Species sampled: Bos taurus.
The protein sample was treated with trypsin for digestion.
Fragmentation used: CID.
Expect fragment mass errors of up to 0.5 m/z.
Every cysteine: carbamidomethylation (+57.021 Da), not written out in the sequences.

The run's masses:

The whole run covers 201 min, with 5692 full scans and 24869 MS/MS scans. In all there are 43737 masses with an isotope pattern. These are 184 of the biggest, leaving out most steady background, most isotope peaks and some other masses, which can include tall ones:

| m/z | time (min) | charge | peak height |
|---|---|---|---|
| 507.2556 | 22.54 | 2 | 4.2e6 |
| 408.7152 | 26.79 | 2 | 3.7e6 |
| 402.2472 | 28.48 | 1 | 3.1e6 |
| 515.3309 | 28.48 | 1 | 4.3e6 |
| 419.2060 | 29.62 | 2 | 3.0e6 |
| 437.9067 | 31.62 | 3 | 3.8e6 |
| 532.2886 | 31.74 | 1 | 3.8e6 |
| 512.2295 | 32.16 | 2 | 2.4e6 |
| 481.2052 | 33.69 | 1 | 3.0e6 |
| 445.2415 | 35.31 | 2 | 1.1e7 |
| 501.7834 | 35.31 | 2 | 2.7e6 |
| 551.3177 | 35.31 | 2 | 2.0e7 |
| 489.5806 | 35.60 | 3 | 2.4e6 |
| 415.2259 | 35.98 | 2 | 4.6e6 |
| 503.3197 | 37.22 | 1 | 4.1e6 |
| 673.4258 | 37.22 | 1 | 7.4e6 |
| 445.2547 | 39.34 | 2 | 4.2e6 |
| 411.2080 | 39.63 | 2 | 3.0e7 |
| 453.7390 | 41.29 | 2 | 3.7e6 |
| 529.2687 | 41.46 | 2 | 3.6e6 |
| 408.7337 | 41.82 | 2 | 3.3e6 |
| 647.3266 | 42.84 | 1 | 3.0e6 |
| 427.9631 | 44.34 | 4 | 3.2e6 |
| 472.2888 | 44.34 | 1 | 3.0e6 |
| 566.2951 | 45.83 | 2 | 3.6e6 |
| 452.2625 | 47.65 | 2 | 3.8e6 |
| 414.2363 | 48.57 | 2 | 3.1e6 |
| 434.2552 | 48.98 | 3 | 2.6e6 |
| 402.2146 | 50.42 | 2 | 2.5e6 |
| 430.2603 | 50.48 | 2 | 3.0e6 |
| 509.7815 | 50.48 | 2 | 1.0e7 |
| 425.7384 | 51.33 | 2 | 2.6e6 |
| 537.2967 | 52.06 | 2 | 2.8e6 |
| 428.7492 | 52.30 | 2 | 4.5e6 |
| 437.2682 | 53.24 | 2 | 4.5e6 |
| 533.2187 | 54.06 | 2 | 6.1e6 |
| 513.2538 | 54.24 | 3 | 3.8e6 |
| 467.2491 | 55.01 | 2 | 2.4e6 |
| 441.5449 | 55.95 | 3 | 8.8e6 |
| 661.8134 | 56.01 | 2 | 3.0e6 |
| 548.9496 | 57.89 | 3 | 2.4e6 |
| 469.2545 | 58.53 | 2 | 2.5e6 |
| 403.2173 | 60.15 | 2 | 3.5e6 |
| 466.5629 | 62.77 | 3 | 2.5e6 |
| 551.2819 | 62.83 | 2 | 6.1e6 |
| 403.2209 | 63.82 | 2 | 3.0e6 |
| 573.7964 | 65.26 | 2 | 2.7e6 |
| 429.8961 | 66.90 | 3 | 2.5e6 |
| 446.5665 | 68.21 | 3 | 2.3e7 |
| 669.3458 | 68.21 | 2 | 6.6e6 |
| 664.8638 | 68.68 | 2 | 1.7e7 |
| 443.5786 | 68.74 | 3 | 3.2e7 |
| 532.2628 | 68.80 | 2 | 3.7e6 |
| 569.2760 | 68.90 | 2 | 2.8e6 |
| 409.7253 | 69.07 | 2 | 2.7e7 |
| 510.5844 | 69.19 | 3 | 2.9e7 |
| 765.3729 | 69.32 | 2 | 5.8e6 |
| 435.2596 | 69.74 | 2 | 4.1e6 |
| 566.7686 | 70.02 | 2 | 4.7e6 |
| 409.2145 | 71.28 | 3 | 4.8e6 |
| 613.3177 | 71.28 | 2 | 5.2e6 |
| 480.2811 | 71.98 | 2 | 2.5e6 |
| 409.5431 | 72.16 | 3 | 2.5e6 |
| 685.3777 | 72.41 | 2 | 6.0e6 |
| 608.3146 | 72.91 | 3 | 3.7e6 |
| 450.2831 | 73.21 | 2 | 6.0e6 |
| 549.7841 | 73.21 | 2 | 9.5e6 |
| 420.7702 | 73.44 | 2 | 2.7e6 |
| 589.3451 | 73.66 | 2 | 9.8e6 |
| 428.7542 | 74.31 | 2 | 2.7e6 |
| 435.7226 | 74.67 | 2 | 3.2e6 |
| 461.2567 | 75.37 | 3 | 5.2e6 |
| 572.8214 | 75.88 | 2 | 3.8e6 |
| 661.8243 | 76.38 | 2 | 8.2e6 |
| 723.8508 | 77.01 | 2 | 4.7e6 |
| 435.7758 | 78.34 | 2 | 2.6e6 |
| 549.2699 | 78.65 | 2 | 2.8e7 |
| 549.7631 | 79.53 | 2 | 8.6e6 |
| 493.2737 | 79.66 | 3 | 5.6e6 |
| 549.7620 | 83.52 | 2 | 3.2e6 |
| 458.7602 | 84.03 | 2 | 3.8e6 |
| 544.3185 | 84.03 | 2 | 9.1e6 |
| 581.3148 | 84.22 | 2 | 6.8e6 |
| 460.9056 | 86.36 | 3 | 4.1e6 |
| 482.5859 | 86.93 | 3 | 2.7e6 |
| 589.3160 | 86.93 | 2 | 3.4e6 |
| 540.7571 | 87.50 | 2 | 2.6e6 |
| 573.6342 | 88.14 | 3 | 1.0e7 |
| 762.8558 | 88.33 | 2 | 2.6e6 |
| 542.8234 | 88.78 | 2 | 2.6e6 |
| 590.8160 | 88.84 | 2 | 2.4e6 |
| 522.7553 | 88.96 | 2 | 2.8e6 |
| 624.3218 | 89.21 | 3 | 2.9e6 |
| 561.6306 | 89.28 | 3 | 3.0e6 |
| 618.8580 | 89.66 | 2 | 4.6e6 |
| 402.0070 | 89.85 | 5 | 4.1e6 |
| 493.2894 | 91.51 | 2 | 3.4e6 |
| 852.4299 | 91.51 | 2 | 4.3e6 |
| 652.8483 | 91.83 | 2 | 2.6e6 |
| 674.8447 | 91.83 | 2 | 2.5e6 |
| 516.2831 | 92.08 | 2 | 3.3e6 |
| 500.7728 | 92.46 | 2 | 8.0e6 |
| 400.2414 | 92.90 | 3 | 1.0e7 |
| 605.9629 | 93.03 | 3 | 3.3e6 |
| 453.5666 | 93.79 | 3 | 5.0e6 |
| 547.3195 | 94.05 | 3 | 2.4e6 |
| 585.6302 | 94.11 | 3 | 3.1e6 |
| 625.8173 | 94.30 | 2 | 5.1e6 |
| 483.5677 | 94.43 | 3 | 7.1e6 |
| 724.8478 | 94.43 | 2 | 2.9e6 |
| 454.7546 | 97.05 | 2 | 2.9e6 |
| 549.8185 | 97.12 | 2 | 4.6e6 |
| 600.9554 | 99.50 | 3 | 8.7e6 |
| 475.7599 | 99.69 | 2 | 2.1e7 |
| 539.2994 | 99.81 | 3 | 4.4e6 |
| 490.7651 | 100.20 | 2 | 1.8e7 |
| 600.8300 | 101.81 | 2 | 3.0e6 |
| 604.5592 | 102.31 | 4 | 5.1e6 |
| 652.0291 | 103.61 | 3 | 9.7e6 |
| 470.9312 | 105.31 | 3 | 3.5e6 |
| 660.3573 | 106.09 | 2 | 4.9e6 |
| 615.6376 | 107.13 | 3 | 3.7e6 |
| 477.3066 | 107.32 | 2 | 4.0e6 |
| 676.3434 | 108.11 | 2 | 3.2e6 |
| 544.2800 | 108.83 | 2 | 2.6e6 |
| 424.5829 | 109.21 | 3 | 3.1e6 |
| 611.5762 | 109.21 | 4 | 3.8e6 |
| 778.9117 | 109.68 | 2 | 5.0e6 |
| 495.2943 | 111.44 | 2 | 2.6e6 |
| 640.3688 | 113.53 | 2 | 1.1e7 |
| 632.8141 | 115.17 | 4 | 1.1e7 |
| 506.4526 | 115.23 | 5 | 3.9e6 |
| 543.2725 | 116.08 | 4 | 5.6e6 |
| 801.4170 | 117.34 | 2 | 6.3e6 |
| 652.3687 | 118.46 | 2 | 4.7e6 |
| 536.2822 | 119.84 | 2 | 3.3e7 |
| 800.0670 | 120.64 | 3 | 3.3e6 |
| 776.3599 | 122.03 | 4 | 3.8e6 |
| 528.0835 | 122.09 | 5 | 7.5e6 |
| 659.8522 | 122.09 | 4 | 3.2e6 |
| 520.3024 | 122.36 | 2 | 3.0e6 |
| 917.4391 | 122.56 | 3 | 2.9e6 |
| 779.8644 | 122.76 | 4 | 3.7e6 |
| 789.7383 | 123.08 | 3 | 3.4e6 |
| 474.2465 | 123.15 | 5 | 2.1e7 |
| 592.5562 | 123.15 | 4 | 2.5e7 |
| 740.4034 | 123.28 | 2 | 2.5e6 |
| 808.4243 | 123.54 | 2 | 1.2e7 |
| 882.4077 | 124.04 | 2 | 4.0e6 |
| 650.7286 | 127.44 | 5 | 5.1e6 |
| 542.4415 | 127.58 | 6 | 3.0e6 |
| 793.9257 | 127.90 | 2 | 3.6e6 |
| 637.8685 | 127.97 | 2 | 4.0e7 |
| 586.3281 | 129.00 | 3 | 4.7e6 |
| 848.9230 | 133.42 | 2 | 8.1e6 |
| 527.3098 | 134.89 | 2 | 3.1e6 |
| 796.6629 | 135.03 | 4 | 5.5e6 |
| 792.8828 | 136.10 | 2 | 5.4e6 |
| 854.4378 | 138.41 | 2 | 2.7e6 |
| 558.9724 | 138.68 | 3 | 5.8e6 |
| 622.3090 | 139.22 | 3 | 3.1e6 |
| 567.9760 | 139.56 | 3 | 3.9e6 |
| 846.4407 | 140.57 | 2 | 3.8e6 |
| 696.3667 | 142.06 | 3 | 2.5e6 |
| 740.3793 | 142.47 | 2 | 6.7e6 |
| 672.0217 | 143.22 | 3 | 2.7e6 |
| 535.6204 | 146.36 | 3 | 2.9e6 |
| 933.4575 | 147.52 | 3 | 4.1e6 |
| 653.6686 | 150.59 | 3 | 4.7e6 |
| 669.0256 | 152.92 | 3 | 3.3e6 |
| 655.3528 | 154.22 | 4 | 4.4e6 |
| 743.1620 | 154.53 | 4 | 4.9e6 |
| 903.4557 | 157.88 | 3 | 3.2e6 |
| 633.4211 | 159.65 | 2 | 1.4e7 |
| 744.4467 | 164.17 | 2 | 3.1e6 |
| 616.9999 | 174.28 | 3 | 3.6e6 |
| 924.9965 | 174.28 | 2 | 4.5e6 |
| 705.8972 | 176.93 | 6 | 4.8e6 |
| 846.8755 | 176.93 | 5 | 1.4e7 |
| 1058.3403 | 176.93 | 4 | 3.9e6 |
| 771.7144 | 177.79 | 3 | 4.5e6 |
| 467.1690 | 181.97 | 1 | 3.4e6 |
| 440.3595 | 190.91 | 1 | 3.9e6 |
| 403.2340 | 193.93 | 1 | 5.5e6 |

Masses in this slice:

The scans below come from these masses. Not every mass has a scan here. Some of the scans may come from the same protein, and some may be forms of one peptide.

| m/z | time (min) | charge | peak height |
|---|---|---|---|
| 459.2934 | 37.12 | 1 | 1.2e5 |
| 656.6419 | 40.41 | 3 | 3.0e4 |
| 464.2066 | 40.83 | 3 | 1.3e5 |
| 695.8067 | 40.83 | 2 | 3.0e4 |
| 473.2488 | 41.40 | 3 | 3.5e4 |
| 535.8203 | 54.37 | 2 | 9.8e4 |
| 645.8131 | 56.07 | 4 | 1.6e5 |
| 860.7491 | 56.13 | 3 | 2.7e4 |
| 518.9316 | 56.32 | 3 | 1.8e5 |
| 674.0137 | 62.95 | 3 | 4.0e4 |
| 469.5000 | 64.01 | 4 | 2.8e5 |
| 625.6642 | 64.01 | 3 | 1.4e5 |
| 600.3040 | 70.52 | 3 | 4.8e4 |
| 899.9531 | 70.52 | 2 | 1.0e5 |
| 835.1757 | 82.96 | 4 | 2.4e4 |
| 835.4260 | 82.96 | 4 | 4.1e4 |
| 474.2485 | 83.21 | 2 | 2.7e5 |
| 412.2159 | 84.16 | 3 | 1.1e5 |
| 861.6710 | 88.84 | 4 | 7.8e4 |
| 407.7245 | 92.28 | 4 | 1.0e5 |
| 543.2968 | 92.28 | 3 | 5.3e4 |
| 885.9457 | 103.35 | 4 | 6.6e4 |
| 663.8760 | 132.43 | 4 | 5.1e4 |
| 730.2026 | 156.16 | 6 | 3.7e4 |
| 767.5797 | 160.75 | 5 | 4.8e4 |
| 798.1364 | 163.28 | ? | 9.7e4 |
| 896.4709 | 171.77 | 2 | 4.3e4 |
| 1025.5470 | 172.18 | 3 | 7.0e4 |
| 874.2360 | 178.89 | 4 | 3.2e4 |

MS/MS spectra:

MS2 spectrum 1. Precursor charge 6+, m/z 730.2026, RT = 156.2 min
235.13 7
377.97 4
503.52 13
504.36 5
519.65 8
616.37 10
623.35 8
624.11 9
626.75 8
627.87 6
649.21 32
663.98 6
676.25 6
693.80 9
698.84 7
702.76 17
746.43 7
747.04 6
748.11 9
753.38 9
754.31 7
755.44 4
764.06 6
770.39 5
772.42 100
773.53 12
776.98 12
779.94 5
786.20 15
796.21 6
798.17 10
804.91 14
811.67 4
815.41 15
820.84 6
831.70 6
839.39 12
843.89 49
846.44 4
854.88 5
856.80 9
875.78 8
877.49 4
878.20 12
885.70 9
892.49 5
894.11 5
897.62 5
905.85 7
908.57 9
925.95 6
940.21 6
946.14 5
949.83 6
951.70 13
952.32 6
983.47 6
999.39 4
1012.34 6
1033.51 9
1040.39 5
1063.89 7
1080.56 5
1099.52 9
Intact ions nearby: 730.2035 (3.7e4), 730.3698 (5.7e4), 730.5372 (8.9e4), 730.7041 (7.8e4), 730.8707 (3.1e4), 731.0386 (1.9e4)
Peak labels: 503.52 -> y4 or b9 2+; 616.37 -> y5; 693.80 -> y18 3+; 753.38 -> y6; 772.42 -> b7; 773.53 -> b7 M+1; 786.20 -> y20 3+; 804.91 -> y14 2+ or b20 3+; 892.49 -> b15 2+; 908.57 -> y8-NH3 or y23 3+; 1033.51 -> y26 3+
Assignment: LATEKNDPHLCDFIETHYLNEQVEAIKELGDHITNLR
How sure: high
Source protein: Ferritin heavy chain (FTH1, O46414)

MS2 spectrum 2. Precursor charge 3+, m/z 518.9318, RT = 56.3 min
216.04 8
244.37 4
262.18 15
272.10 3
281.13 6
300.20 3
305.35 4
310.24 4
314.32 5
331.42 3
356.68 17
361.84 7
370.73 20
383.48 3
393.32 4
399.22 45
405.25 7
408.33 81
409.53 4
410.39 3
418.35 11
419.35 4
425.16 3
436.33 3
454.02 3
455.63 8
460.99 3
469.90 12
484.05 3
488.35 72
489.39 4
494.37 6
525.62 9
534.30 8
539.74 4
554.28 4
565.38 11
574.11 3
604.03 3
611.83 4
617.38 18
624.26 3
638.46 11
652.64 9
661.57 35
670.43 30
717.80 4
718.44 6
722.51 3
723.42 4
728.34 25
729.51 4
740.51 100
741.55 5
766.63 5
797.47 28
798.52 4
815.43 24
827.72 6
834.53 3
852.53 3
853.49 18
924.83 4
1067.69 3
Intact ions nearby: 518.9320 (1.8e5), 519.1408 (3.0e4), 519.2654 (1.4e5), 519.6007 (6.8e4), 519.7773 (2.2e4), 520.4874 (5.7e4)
Peak labels: 262.18 -> y2; 370.73 -> b7 2+; 399.22 -> y7-H2O 2+; 408.33 -> y7 2+; 469.90 -> b9 2+; 488.35 -> y4; 489.39 -> y4 M+1; 525.62 -> b10-H2O 2+; 534.30 -> b10 2+; 617.38 -> y5; 638.46 -> b12-H2O 2+; 661.57 -> y12-H2O 2+; 670.43 -> y12 2+; 718.44 -> y6; 723.42 -> b7-NH3; 740.51 -> b7; 741.55 -> b7 M+1; 797.47 -> y7-H2O; 798.52 -> y7-H2O M+1; 815.43 -> y7; 1067.69 -> b10
Assignment: SQDKAPLPTEPESR
How sure: very high
Source protein: PHD finger protein 24 (PHF24, E1BJ48)

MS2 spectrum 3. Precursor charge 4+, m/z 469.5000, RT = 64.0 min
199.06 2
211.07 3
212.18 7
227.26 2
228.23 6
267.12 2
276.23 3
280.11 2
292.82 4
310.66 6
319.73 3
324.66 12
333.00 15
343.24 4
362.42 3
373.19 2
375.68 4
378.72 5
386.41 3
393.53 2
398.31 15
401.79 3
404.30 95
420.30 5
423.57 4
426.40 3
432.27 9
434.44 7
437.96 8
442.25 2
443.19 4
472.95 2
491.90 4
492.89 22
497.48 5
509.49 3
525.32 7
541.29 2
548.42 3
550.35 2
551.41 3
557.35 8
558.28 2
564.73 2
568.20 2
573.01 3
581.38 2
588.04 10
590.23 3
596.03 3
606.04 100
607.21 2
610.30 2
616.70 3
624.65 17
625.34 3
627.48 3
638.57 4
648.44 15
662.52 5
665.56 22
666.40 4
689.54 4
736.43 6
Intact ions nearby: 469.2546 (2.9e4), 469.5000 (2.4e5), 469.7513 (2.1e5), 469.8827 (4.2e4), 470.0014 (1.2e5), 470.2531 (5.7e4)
Peak labels: 333.00 -> b6 2+; 343.24 -> y3; 404.30 -> y11 3+; 492.89 -> y9 2+; 557.35 -> y10 2+; 606.04 -> y11 2+; 648.44 -> b6-NH3; 665.56 -> b6; 666.40 -> b6 M+1
Assignment: ARPEPNPEVEGDLKPAR
How sure: very high
Source protein: NADH dehydrogenase [ubiquinone] 1 alpha subcomplex subunit 8 (NDUFA8, P42029)

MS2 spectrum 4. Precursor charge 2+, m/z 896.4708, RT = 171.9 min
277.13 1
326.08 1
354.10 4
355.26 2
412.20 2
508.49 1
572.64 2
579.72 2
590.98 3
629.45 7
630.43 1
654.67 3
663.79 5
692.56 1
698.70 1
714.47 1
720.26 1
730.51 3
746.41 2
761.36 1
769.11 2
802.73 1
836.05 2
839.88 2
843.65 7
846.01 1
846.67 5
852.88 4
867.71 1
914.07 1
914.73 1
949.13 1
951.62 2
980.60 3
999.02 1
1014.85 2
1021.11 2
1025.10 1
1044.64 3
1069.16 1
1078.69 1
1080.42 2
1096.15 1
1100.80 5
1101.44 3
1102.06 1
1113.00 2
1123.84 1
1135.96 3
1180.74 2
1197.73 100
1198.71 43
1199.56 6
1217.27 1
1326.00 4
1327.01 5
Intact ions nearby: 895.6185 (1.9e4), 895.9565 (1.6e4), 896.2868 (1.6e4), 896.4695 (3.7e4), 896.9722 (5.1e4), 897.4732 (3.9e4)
Peak labels: no assignments
Assignment: no reliable match

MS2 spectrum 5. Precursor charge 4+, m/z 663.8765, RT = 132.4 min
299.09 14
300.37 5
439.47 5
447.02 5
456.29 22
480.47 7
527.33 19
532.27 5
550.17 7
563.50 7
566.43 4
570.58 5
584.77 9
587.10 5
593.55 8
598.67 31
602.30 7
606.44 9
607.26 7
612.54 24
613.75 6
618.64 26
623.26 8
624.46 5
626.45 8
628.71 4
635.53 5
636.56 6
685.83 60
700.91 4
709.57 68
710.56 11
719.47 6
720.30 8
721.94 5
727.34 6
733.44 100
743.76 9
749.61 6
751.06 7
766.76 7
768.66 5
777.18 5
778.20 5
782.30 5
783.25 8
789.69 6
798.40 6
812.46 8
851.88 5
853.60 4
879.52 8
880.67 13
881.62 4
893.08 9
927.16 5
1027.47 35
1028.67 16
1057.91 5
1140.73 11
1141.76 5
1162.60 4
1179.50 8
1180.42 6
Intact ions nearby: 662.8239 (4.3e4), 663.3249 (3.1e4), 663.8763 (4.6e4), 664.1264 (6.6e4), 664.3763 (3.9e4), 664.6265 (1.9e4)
Peak labels: 456.29 -> y4; 527.33 -> y5; 598.67 -> y6; 612.54 -> y13-H2O 2+; 685.83 -> y14 2+ or b19 3+; 709.57 -> b20 3+; 733.44 -> b21 3+; 783.25 -> y16 2+ or b23-H2O 3+; 1162.60 -> y22 2+
Assignment: RGDHPWIPKPVQIATSSLAAAPALR
How sure: high
Source protein: Microtubule associated protein 6 (MAP6, E1B919)

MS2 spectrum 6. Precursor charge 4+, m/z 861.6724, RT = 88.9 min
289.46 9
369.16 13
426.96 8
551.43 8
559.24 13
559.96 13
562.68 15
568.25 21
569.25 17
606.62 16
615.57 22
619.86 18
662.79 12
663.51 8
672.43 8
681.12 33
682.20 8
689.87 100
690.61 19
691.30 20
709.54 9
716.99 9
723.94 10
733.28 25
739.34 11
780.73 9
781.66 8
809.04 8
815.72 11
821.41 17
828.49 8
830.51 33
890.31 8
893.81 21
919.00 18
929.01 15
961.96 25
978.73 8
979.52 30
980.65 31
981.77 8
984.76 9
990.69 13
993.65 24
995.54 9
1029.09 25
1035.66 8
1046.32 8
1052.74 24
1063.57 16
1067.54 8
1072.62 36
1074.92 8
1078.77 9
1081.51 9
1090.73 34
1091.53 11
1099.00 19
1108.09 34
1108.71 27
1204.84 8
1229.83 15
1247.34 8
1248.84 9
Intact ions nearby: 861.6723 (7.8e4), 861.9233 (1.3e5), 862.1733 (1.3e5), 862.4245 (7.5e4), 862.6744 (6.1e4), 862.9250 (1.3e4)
Peak labels: 615.57 -> y11 2+; 619.86 -> b17 3+; 691.30 -> y6; 739.34 -> b21 3+; 893.81 -> b16 2+; 929.01 -> b17 2+; 990.69 -> b28 3+; 993.65 -> b18 2+; 1029.09 -> b19 2+; 1052.74 -> b30 3+; 1063.57 -> b20-H2O 2+; 1072.62 -> b20 2+; 1090.73 -> b31 3+; 1108.09 -> b21 2+; 1229.83 -> y11; 1248.84 -> b24 2+
Assignment: RGTVEGSVQEVQEEKEAEASAPALQEESSVNR
How sure: high
Source protein: PHD finger protein 24 (PHF24, E1BJ48)

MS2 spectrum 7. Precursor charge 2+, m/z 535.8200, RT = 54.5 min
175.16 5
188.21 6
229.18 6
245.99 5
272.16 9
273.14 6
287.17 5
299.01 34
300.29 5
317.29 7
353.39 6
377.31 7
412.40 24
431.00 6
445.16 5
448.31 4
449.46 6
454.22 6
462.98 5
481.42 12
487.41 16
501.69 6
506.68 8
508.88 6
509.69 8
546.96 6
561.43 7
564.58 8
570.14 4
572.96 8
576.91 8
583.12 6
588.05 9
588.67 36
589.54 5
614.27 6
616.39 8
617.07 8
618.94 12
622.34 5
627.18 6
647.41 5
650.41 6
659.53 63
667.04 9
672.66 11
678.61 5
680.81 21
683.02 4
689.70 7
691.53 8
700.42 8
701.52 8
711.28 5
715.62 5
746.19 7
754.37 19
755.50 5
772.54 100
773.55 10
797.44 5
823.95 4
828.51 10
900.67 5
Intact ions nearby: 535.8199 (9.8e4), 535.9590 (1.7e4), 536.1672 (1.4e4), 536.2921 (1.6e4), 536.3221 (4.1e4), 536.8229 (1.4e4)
Peak labels: 175.16 -> y1; 299.01 -> b3; 412.40 -> b4; 588.67 -> y4; 589.54 -> y4 M+1; 659.53 -> y5; 772.54 -> y6; 773.55 -> y6 M+1
Assignment: RAALAARWR
How sure: low
Source protein: Autophagy-related protein 9 (ATG9B, F1MQ92), if the peptide is right

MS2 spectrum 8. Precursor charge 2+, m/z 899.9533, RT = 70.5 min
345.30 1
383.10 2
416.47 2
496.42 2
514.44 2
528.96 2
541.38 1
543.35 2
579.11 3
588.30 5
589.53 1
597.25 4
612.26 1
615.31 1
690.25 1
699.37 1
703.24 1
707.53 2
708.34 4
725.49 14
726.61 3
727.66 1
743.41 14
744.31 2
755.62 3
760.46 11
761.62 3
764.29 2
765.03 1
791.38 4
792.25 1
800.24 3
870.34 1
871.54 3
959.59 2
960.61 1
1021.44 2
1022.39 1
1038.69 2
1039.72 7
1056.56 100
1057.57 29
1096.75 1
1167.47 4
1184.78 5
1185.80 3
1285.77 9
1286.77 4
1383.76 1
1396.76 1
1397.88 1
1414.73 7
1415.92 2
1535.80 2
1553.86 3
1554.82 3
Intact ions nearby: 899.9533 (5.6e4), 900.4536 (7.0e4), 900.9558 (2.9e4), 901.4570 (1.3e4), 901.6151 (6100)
Peak labels: 416.47 -> y4; 588.30 -> y6; 597.25 -> b6-H2O; 725.49 -> b7-H2O; 743.41 -> b7; 744.31 -> b7 M+1; 755.62 -> y15-H2O 2+; 760.46 -> y8; 761.62 -> y8 M+1; 800.24 -> y16 2+; 871.54 -> y9-NH3; 959.59 -> y10; 960.61 -> y10 M+1; 1038.69 -> y11-H2O; 1039.72 -> b10; 1056.56 -> y11; 1057.57 -> y11 M+1; 1184.78 -> y12; 1185.80 -> y12 M+1; 1285.77 -> y13; 1286.77 -> y13 M+1; 1414.73 -> y14; 1415.92 -> y14 M+1; 1553.86 -> b16; 1554.82 -> b16 M+1
Assignment: TVAIETQPAQGDGDAVAR
How sure: very high
Source protein: Microtubule associated protein 6 (MAP6, E1B919)

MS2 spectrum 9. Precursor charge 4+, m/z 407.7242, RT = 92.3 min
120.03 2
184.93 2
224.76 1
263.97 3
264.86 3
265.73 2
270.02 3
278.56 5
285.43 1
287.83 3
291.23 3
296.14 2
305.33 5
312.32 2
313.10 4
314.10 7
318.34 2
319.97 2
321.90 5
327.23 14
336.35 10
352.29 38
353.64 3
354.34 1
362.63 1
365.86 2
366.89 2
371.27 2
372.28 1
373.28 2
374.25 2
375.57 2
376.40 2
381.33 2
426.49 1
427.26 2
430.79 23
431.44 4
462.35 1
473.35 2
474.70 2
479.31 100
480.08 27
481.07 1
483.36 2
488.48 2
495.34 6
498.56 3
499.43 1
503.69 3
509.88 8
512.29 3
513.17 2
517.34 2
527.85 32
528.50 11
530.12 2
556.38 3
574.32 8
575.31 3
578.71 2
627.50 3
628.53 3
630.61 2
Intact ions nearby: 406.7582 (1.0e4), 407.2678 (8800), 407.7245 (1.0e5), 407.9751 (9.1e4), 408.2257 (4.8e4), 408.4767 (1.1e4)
Peak labels: 327.23 -> b6-H2O 2+; 336.35 -> b6 2+; 352.29 -> y9 3+; 373.28 -> y3; 430.79 -> y7 2+; 473.35 -> b4; 479.31 -> y8 2+; 509.88 -> y13 3+; 527.85 -> y9 2+; 574.32 -> b5; 575.31 -> b5 M+1; 628.53 -> b11 2+
Assignment: TSHFTPPAFIRPTR
How sure: very high
Source protein: PHD finger protein 24 (PHF24, E1BJ48)

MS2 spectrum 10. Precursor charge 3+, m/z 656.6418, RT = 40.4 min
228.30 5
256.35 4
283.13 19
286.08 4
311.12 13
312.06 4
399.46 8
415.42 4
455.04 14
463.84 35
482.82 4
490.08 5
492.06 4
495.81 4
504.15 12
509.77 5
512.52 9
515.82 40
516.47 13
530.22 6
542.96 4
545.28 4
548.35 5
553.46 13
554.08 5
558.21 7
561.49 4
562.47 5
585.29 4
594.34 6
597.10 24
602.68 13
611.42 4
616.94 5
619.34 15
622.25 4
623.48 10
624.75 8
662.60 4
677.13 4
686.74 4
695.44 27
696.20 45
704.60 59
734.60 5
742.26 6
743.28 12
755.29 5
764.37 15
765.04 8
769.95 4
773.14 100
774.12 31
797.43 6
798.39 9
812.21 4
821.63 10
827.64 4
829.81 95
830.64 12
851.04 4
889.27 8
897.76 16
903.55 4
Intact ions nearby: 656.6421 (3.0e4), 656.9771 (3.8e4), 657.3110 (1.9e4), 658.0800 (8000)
Peak labels: 283.13 -> a2; 311.12 -> b2; 463.84 -> y7 2+; 515.82 -> y12 3+; 553.46 -> y13 3+; 597.10 -> y9 2+; 602.68 -> y14 3+; 695.44 -> y11-H2O 2+; 704.60 -> y11 2+; 773.14 -> y12 2+; 829.81 -> y13 2+; 897.76 -> b14 2+
Assignment: YFLHQSHEEREHAER
How sure: very high
Source protein: Ferritin heavy chain (FTH1, O46414)

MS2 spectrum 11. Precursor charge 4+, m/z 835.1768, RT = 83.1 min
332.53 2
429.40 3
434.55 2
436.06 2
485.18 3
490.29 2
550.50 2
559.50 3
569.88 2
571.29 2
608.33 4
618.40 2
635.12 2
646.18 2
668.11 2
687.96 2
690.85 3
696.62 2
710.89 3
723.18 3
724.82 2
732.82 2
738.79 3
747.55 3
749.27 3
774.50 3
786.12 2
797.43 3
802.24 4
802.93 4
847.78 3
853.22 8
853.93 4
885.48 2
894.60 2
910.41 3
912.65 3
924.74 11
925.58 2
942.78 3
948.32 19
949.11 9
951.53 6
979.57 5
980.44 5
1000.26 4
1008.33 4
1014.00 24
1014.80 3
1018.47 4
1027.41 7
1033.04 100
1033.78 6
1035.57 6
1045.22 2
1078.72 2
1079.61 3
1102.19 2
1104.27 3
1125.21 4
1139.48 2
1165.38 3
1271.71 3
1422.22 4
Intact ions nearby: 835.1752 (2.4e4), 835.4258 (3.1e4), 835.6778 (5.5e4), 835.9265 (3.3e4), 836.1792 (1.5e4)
Peak labels: 797.43 -> b8; 853.22 -> y17 2+; 912.65 -> y9; 924.74 -> y27 3+; 948.32 -> y28 3+; 979.57 -> y20 2+; 1014.00 -> y30 3+; 1165.38 -> y23 2+
Assignment: NQGPVATEPDKDQGPVGPGPLKDQGPGIQEPSK
How sure: high
Source protein: Microtubule associated protein 6 (MAP6, E1B919)

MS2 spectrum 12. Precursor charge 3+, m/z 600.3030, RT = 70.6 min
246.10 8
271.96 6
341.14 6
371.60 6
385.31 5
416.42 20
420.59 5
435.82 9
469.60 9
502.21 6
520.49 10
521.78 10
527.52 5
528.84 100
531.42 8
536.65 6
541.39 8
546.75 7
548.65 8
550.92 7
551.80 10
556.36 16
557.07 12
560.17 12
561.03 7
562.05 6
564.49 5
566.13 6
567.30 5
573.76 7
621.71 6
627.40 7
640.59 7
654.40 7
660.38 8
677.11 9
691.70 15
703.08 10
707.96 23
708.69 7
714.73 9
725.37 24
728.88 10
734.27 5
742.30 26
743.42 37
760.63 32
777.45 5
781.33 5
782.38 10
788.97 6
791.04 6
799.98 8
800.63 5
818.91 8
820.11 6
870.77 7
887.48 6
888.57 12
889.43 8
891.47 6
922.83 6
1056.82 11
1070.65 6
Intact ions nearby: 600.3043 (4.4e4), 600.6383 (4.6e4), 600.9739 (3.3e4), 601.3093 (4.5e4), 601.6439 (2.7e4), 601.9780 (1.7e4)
The same neutral mass as scan 8, in a different charge state and at about the same time. Shared peaks include scan 8's b7, y4, y8, y11 and y16 2+.
Peak labels: 385.31 -> b4; 416.42 -> y4; 435.82 -> y9-H2O 2+; 528.84 -> y11 2+; 531.42 -> y5; 707.96 -> y14 2+; 725.37 -> b7-H2O; 743.42 -> b7; 760.63 -> y8; 799.98 -> y16 2+; 888.57 -> y9; 889.43 -> y9 M+1; 1056.82 -> y11
Assignment: TVAIETQPAQGDGDAVAR
How sure: very high
Source protein: Microtubule associated protein 6 (MAP6, E1B919)

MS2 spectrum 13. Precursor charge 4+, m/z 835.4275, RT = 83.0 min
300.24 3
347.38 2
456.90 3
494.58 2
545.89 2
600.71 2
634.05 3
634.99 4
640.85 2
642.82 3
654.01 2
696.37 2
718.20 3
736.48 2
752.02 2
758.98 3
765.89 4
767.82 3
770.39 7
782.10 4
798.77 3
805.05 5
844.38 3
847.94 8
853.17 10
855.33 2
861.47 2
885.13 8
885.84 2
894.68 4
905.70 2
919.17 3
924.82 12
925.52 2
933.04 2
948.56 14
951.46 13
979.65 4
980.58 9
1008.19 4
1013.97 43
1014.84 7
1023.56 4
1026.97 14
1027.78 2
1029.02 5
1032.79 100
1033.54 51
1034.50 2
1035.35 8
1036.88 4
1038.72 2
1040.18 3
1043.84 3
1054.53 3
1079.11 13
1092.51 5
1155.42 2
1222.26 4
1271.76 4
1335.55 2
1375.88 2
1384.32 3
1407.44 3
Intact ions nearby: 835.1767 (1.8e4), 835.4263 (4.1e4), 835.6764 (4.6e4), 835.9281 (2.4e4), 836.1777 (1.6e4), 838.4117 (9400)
Peak labels: 300.24 -> b3; 853.17 -> y17 2+; 855.33 -> y8; 924.82 -> y27 3+; 948.56 -> y28 3+; 951.46 -> y19 2+; 979.65 -> y20 2+; 1013.97 -> y30 3+; 1023.56 -> y10-NH3; 1026.97 -> y31-H2O 3+ or y31-NH3 3+; 1032.79 -> y31 3+; 1035.35 -> y21-NH3 2+ or b31 3+; 1043.84 -> y21 2+; 1155.42 -> y11
Assignment: NQGPVATEPDKDQGPVGPGPLKDQGPGIQEPSK with an M+1 precursor
How sure: high
Source protein: Microtubule associated protein 6 (MAP6, E1B919)

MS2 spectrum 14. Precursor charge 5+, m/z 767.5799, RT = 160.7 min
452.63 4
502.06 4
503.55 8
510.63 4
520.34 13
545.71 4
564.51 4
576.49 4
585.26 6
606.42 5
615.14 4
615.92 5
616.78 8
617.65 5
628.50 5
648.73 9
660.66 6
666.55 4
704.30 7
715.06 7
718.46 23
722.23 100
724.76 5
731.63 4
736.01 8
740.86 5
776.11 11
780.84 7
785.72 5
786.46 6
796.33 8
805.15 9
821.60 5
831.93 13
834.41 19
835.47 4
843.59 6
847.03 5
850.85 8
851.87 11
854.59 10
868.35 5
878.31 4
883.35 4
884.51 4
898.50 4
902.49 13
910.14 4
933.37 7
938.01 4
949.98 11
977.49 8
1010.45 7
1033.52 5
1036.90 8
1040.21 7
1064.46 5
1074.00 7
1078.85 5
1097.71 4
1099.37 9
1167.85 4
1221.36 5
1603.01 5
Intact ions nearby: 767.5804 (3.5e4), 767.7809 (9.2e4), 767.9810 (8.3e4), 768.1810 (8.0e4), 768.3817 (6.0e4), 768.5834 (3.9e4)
Peak labels: 503.55 -> y4; 616.78 -> y5; 648.73 -> y11 2+; 805.15 -> y14 2+; 834.41 -> b7-H2O; 854.59 -> y15 2+; 902.49 -> y23-H2O 3+; 1040.21 -> y18 2+; 1064.46 -> b17 2+; 1167.85 -> y10
Assignment: NDPHLCDFIETHYLNEQVEAIKELGDHITNLR
How sure: high
Source protein: Ferritin heavy chain (FTH1, O46414)

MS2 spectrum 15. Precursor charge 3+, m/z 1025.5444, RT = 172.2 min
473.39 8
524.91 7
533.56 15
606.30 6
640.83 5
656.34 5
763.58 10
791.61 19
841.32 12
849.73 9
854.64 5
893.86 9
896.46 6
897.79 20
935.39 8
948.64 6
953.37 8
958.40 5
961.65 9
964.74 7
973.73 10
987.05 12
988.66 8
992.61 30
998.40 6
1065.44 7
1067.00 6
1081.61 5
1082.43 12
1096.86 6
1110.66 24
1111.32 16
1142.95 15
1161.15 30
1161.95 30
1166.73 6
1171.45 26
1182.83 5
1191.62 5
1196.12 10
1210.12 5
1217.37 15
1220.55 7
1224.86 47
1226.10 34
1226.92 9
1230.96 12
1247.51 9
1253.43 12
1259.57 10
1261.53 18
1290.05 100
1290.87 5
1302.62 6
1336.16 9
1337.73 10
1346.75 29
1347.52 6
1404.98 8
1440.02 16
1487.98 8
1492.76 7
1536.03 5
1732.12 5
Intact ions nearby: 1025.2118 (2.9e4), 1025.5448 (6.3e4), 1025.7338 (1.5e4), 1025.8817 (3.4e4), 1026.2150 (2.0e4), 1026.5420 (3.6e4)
Peak labels: 606.30 -> b7-H2O; 763.58 -> y13 2+; 841.32 -> y15 2+; 897.79 -> y16 2+; 935.39 -> y8-H2O; 992.61 -> y28 3+; 1082.43 -> y19 2+; 1111.32 -> y20 2+; 1161.95 -> y21 2+; 1217.37 -> y22-H2O 2+; 1261.53 -> y23 2+; 1290.05 -> y24 2+; 1337.73 -> y25-H2O 2+; 1346.75 -> y25 2+; 1440.02 -> y27 2+; 1492.76 -> b15
Assignment: VPADLGAETGLQQLVGALCDLPRPEGLQ[Deamidated]R
How sure: low
Other possibilities: VPADLGAETGLQ[Deamidated]QLVGALCDLPRPEGLQR - very low; VPADLGAETGLQQ[Deamidated]LVGALCDLPRPEGLQR - very low; VPADLGAETGLQQLVGALCDLPRPEGLQR with an M+1 precursor - very low
Source protein: Sepiapterin reductase (SPR, Q17QK8), if the peptide is right

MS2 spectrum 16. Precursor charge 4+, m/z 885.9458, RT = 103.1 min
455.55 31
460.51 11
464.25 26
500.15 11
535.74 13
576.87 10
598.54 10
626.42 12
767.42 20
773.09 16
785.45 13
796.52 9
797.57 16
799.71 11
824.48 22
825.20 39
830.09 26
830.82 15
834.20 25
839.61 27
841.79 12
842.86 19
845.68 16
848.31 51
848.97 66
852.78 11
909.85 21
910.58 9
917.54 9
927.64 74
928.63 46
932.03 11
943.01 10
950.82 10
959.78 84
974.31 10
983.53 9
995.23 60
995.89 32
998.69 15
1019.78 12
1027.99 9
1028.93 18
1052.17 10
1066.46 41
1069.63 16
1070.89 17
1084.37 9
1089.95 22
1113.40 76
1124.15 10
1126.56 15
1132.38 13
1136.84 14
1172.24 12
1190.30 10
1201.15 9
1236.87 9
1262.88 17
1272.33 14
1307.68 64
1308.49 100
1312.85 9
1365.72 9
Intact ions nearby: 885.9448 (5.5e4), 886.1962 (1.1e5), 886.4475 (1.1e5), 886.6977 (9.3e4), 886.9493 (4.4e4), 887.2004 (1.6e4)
Peak labels: 839.61 -> y26 3+; 910.58 -> y11-NH3; 927.64 -> y11; 928.63 -> y11 M+1; 959.78 -> b17 2+; 995.23 -> b18 2+; 998.69 -> y12; 1069.63 -> y13; 1113.40 -> b33 3+; 1172.24 -> b21 2+; 1190.30 -> y25 2+; 1236.87 -> b22 2+; 1272.33 -> b23 2+; 1307.68 -> b24 2+
Assignment: RAEVPQSQEHWLGQAAEAPEQEAAPGGTGVLAAGK
How sure: high
Source protein: Microtubule associated protein 6 (MAP6, E1B919)

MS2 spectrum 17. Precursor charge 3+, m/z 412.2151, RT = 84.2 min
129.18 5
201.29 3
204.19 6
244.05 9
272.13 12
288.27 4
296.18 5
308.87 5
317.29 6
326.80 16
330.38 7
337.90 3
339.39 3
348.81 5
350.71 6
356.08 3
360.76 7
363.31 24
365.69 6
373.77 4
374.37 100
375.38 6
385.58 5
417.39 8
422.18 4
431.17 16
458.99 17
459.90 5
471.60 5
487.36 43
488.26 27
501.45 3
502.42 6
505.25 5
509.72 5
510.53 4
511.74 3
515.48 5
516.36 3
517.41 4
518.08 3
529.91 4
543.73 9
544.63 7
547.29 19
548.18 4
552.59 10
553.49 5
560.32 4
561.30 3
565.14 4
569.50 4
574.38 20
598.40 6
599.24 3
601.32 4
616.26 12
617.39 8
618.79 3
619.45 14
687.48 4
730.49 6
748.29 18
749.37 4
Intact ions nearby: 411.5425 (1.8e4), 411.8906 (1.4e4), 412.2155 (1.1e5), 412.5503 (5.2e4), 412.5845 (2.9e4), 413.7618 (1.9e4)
Peak labels: 204.19 -> y2; 244.05 -> y5 2+; 288.27 -> b2; 317.29 -> y3; 374.37 -> y4 or y7 2+; 431.17 -> b7 2+; 487.36 -> y5; 552.59 -> y10 2+; 616.26 -> y6; 619.45 -> b5; 748.29 -> b6; 749.37 -> b6 M+1
Assignment: MRAEMELGLGK
How sure: very high
Source protein: hexokinase (HK1, A0A3Q1M0F0)

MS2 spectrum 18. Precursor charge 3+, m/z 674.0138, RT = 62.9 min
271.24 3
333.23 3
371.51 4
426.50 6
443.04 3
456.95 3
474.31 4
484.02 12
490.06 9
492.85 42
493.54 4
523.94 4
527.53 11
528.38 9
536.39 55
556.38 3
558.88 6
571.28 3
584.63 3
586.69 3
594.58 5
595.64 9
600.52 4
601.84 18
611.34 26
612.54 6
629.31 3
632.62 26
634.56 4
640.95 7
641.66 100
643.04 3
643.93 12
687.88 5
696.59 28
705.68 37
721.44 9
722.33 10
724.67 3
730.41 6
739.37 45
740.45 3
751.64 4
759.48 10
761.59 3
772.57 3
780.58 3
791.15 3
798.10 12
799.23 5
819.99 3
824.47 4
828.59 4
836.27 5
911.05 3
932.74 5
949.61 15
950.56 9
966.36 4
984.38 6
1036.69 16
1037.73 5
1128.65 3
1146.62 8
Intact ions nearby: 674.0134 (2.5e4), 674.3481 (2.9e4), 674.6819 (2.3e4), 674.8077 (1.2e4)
Peak labels: 484.02 -> y9-H2O 2+; 492.85 -> y9 2+; 527.53 -> y10-H2O 2+; 528.38 -> y4; 536.39 -> y10 2+; 611.34 -> b6; 632.62 -> y12-H2O 2+; 641.66 -> y12 2+; 696.59 -> y13-H2O 2+; 705.68 -> y13 2+; 721.44 -> b7-H2O; 722.33 -> b7-NH3; 739.37 -> b7; 740.45 -> b7 M+1; 759.48 -> y7; 798.10 -> y15 2+; 949.61 -> b9; 950.56 -> b9 M+1; 1036.69 -> b10; 1037.73 -> b10 M+1
Assignment: LSPQGQQPLSPQSGSPQQR
How sure: high
Source protein: Synapsin III (SYN3, A0A3Q1M8V8)

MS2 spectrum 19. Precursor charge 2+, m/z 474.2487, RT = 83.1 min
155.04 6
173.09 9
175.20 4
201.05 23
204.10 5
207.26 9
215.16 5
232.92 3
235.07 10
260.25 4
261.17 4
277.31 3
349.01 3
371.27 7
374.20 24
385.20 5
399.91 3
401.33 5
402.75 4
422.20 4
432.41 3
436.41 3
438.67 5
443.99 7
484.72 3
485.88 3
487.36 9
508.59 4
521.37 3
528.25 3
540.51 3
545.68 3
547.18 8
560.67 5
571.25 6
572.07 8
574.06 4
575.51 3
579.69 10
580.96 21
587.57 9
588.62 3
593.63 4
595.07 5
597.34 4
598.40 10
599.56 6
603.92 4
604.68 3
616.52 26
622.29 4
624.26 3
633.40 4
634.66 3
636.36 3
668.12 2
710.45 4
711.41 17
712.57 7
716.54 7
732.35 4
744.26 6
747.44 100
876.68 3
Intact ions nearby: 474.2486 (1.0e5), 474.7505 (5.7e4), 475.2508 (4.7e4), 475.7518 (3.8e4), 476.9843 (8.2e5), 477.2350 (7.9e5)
Compared with scan 17, the neutral mass is about 287.14 Da lighter. Shared peaks include that scan's y2, y5 and y6.
Peak labels: 173.09 -> a2; 201.05 -> b2; 204.10 -> y2; 374.20 -> y4; 487.36 -> y5; 598.40 -> y6-H2O; 616.52 -> y6; 744.26 -> b7; 747.44 -> y7
Assignment: AEMELGLGK
How sure: very high
Source protein: hexokinase (HK1, A0A3Q1M0F0)

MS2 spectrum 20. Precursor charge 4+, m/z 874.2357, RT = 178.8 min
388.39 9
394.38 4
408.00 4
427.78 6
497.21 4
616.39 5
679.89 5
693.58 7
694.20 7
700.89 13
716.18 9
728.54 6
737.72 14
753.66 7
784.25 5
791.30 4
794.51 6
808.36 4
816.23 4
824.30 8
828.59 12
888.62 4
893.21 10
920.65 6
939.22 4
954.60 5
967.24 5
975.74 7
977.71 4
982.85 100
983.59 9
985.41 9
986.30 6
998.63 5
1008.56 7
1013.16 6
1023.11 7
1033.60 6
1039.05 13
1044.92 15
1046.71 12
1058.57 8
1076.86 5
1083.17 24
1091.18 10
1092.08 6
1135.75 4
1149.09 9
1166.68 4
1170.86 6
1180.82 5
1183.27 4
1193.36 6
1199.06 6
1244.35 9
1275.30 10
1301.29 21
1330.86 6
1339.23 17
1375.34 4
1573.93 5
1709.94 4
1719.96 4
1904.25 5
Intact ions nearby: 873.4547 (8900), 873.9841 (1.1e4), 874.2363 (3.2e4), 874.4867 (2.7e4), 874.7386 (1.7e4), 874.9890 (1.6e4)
Peak labels: 700.89 -> y13 2+; 824.30 -> y23-H2O 3+; 828.59 -> y16 2+; 893.21 -> b7; 982.85 -> y27 3+; 1023.11 -> y19 2+; 1044.92 -> y28 3+; 1180.82 -> y22 2+; 1275.30 -> b22 2+; 1301.29 -> y24 2+; 1709.94 -> b30 2+
Assignment: FVDWPTFLQESVIYILAARPN[Deamidated]SLAIHLKPPG
How sure: low
Other possibilities: FVDWPTFLQESVIYILAAR[Deamidated]PNSLAIHLKPPG - very low
Source protein: PHD finger protein 24 (PHF24, E1BJ48), if the peptide is right

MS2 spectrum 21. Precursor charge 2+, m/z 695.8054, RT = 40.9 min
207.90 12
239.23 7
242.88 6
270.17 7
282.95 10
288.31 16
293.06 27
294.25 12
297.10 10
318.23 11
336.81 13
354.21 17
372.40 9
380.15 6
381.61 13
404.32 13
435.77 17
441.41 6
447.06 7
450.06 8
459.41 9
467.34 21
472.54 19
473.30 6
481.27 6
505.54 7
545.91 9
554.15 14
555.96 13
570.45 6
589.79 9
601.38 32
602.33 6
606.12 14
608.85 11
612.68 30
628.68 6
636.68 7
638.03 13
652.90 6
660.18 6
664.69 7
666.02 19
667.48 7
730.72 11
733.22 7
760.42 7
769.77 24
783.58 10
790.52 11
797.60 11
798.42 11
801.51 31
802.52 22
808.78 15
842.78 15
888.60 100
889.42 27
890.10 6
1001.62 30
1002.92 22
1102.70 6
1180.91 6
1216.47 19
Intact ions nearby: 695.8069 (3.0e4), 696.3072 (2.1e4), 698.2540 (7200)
Peak labels: 372.40 -> b5-H2O; 472.54 -> y3; 601.38 -> y4; 602.33 -> y4 M+1; 667.48 -> y12 2+; 790.52 -> b9; 801.51 -> y6; 888.60 -> y7; 889.42 -> y7 M+1; 1001.62 -> y8; 1102.70 -> y9; 1216.47 -> b12
Assignment: GSGSTISEAECHR
How sure: very high
Source protein: PHD finger protein 24 (PHF24, E1BJ48)

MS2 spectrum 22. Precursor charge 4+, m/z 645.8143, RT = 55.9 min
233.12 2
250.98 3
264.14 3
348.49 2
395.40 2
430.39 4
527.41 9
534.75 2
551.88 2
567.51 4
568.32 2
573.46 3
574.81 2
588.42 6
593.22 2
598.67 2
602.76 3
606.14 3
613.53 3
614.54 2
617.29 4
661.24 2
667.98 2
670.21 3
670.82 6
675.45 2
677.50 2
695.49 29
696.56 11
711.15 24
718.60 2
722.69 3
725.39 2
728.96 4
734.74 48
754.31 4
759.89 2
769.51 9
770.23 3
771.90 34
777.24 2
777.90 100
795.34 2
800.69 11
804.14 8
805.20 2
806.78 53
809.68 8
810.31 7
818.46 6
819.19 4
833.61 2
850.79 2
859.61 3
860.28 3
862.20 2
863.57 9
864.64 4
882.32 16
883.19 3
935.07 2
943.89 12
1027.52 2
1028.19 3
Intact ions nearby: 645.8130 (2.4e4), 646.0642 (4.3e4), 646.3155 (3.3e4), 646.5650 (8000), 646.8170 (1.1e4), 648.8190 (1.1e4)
Peak labels: 430.39 -> y4; 527.41 -> y5; 695.49 -> y7; 696.56 -> y7 M+1; 711.15 -> y21 3+; 734.74 -> y22 3+; 769.51 -> y15 2+; 806.78 -> y24 3+; 818.46 -> b7; 859.61 -> b16 2+; 863.57 -> y9; 864.64 -> y9 M+1; 882.32 -> y18 2+; 943.89 -> b18 2+
Assignment: YSEATEHPGAPPSHQQPAPAPPSAR
How sure: very high
Source protein: Microtubule associated protein 6 (MAP6, E1B919)

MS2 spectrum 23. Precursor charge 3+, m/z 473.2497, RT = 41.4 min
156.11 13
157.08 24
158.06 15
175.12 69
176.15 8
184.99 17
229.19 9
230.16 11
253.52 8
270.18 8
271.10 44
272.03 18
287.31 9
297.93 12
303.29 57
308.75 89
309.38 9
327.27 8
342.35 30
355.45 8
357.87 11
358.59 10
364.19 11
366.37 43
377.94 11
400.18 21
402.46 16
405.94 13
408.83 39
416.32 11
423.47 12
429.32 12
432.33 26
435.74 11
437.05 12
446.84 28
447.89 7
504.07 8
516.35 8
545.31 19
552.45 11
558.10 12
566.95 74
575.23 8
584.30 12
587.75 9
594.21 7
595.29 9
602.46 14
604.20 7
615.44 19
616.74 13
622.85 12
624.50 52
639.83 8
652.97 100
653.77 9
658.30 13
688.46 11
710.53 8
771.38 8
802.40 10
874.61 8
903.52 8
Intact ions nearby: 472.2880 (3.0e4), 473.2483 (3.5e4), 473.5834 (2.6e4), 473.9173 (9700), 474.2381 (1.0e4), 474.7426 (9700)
Peak labels: 157.08 -> y1-H2O; 175.12 -> y1; 303.29 -> y2; 308.75 -> y5 2+; 366.37 -> y6 2+; 432.33 -> y3; 516.35 -> y9 2+; 545.31 -> y4; 566.95 -> y10 2+; 624.50 -> y11 2+; 652.97 -> y12 2+; 802.40 -> b8; 903.52 -> y8
Assignment: IGN[Deamidated]TKGDDALEKR
How sure: very high
Source protein: Phosphoserine aminotransferase (PSAT1, A0A3S5ZPF7)

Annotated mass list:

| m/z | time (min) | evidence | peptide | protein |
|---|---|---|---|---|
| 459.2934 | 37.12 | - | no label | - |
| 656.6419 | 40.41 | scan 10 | YFLHQSHEEREHAER | FTH1 |
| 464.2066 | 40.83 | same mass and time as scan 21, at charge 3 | GSGSTISEAECHR | PHF24 |
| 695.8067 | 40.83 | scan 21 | GSGSTISEAECHR | PHF24 |
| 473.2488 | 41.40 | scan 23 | IGN[Deamidated]TKGDDALEKR | PSAT1 |
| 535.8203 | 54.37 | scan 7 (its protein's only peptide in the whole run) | RAALAARWR (only a guess) | ATG9B, if the peptide is right (rests on one peptide) |
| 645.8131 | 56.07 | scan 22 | YSEATEHPGAPPSHQQPAPAPPSAR | MAP6 |
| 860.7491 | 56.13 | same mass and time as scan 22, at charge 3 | YSEATEHPGAPPSHQQPAPAPPSAR | MAP6 |
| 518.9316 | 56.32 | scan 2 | SQDKAPLPTEPESR | PHF24 |
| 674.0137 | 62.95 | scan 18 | LSPQGQQPLSPQSGSPQQR | SYN3 |
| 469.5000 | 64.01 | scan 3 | ARPEPNPEVEGDLKPAR | NDUFA8 |
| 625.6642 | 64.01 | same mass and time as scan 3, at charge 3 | ARPEPNPEVEGDLKPAR | NDUFA8 |
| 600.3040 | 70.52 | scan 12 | TVAIETQPAQGDGDAVAR | MAP6 |
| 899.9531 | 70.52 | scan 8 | TVAIETQPAQGDGDAVAR | MAP6 |
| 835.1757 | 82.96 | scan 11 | NQGPVATEPDKDQGPVGPGPLKDQGPGIQEPSK | MAP6 |
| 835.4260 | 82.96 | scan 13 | NQGPVATEPDKDQGPVGPGPLKDQGPGIQEPSK with an M+1 precursor | MAP6 |
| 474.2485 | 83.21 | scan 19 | AEMELGLGK | HK1 |
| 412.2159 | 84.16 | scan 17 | MRAEMELGLGK | HK1 |
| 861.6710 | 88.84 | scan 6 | RGTVEGSVQEVQEEKEAEASAPALQEESSVNR | PHF24 |
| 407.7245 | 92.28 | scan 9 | TSHFTPPAFIRPTR | PHF24 |
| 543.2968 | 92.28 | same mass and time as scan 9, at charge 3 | TSHFTPPAFIRPTR | PHF24 |
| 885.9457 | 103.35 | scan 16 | RAEVPQSQEHWLGQAAEAPEQEAAPGGTGVLAAGK | MAP6 |
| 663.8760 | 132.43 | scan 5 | RGDHPWIPKPVQIATSSLAAAPALR | MAP6 |
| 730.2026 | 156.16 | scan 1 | LATEKNDPHLCDFIETHYLNEQVEAIKELGDHITNLR | FTH1 |
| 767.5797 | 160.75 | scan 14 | NDPHLCDFIETHYLNEQVEAIKELGDHITNLR | FTH1 |
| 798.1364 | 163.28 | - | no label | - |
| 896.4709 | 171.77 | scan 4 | no label | - |
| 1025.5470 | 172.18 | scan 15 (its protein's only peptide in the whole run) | VPADLGAETGLQQLVGALCDLPRPEGLQ[Deamidated]R (only a guess) | SPR, if the peptide is right (rests on one peptide) |
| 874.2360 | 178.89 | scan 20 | FVDWPTFLQESVIYILAARPN[Deamidated]SLAIHLKPPG (only a guess) | PHF24, if the peptide is right |

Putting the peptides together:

- Scans 1, 10 and 14: 3 peptides of Ferritin heavy chain (FTH1, O46414). These scans cover residues 55-69 and 121-157 of its 181 residues.
- Scans 2, 6, 9 and 21: 4 peptides of PHD finger protein 24 (PHF24, E1BJ48). These scans cover residues 75-106, 126-139, 336-348 and 386-399 of its 430 residues. Scan 20 may belong here too.
- Scans 5, 8, 11, 12, 13, 16 and 22: 5 peptides of Microtubule associated protein 6 (MAP6, E1B919). These scans cover residues 33-75, 164-188, 300-334 and 612-644 of its 912 residues.
- Scans 17 and 19: 2 peptides of hexokinase (HK1, A0A3Q1M0F0). These scans cover residues 569-579 of its 995 residues.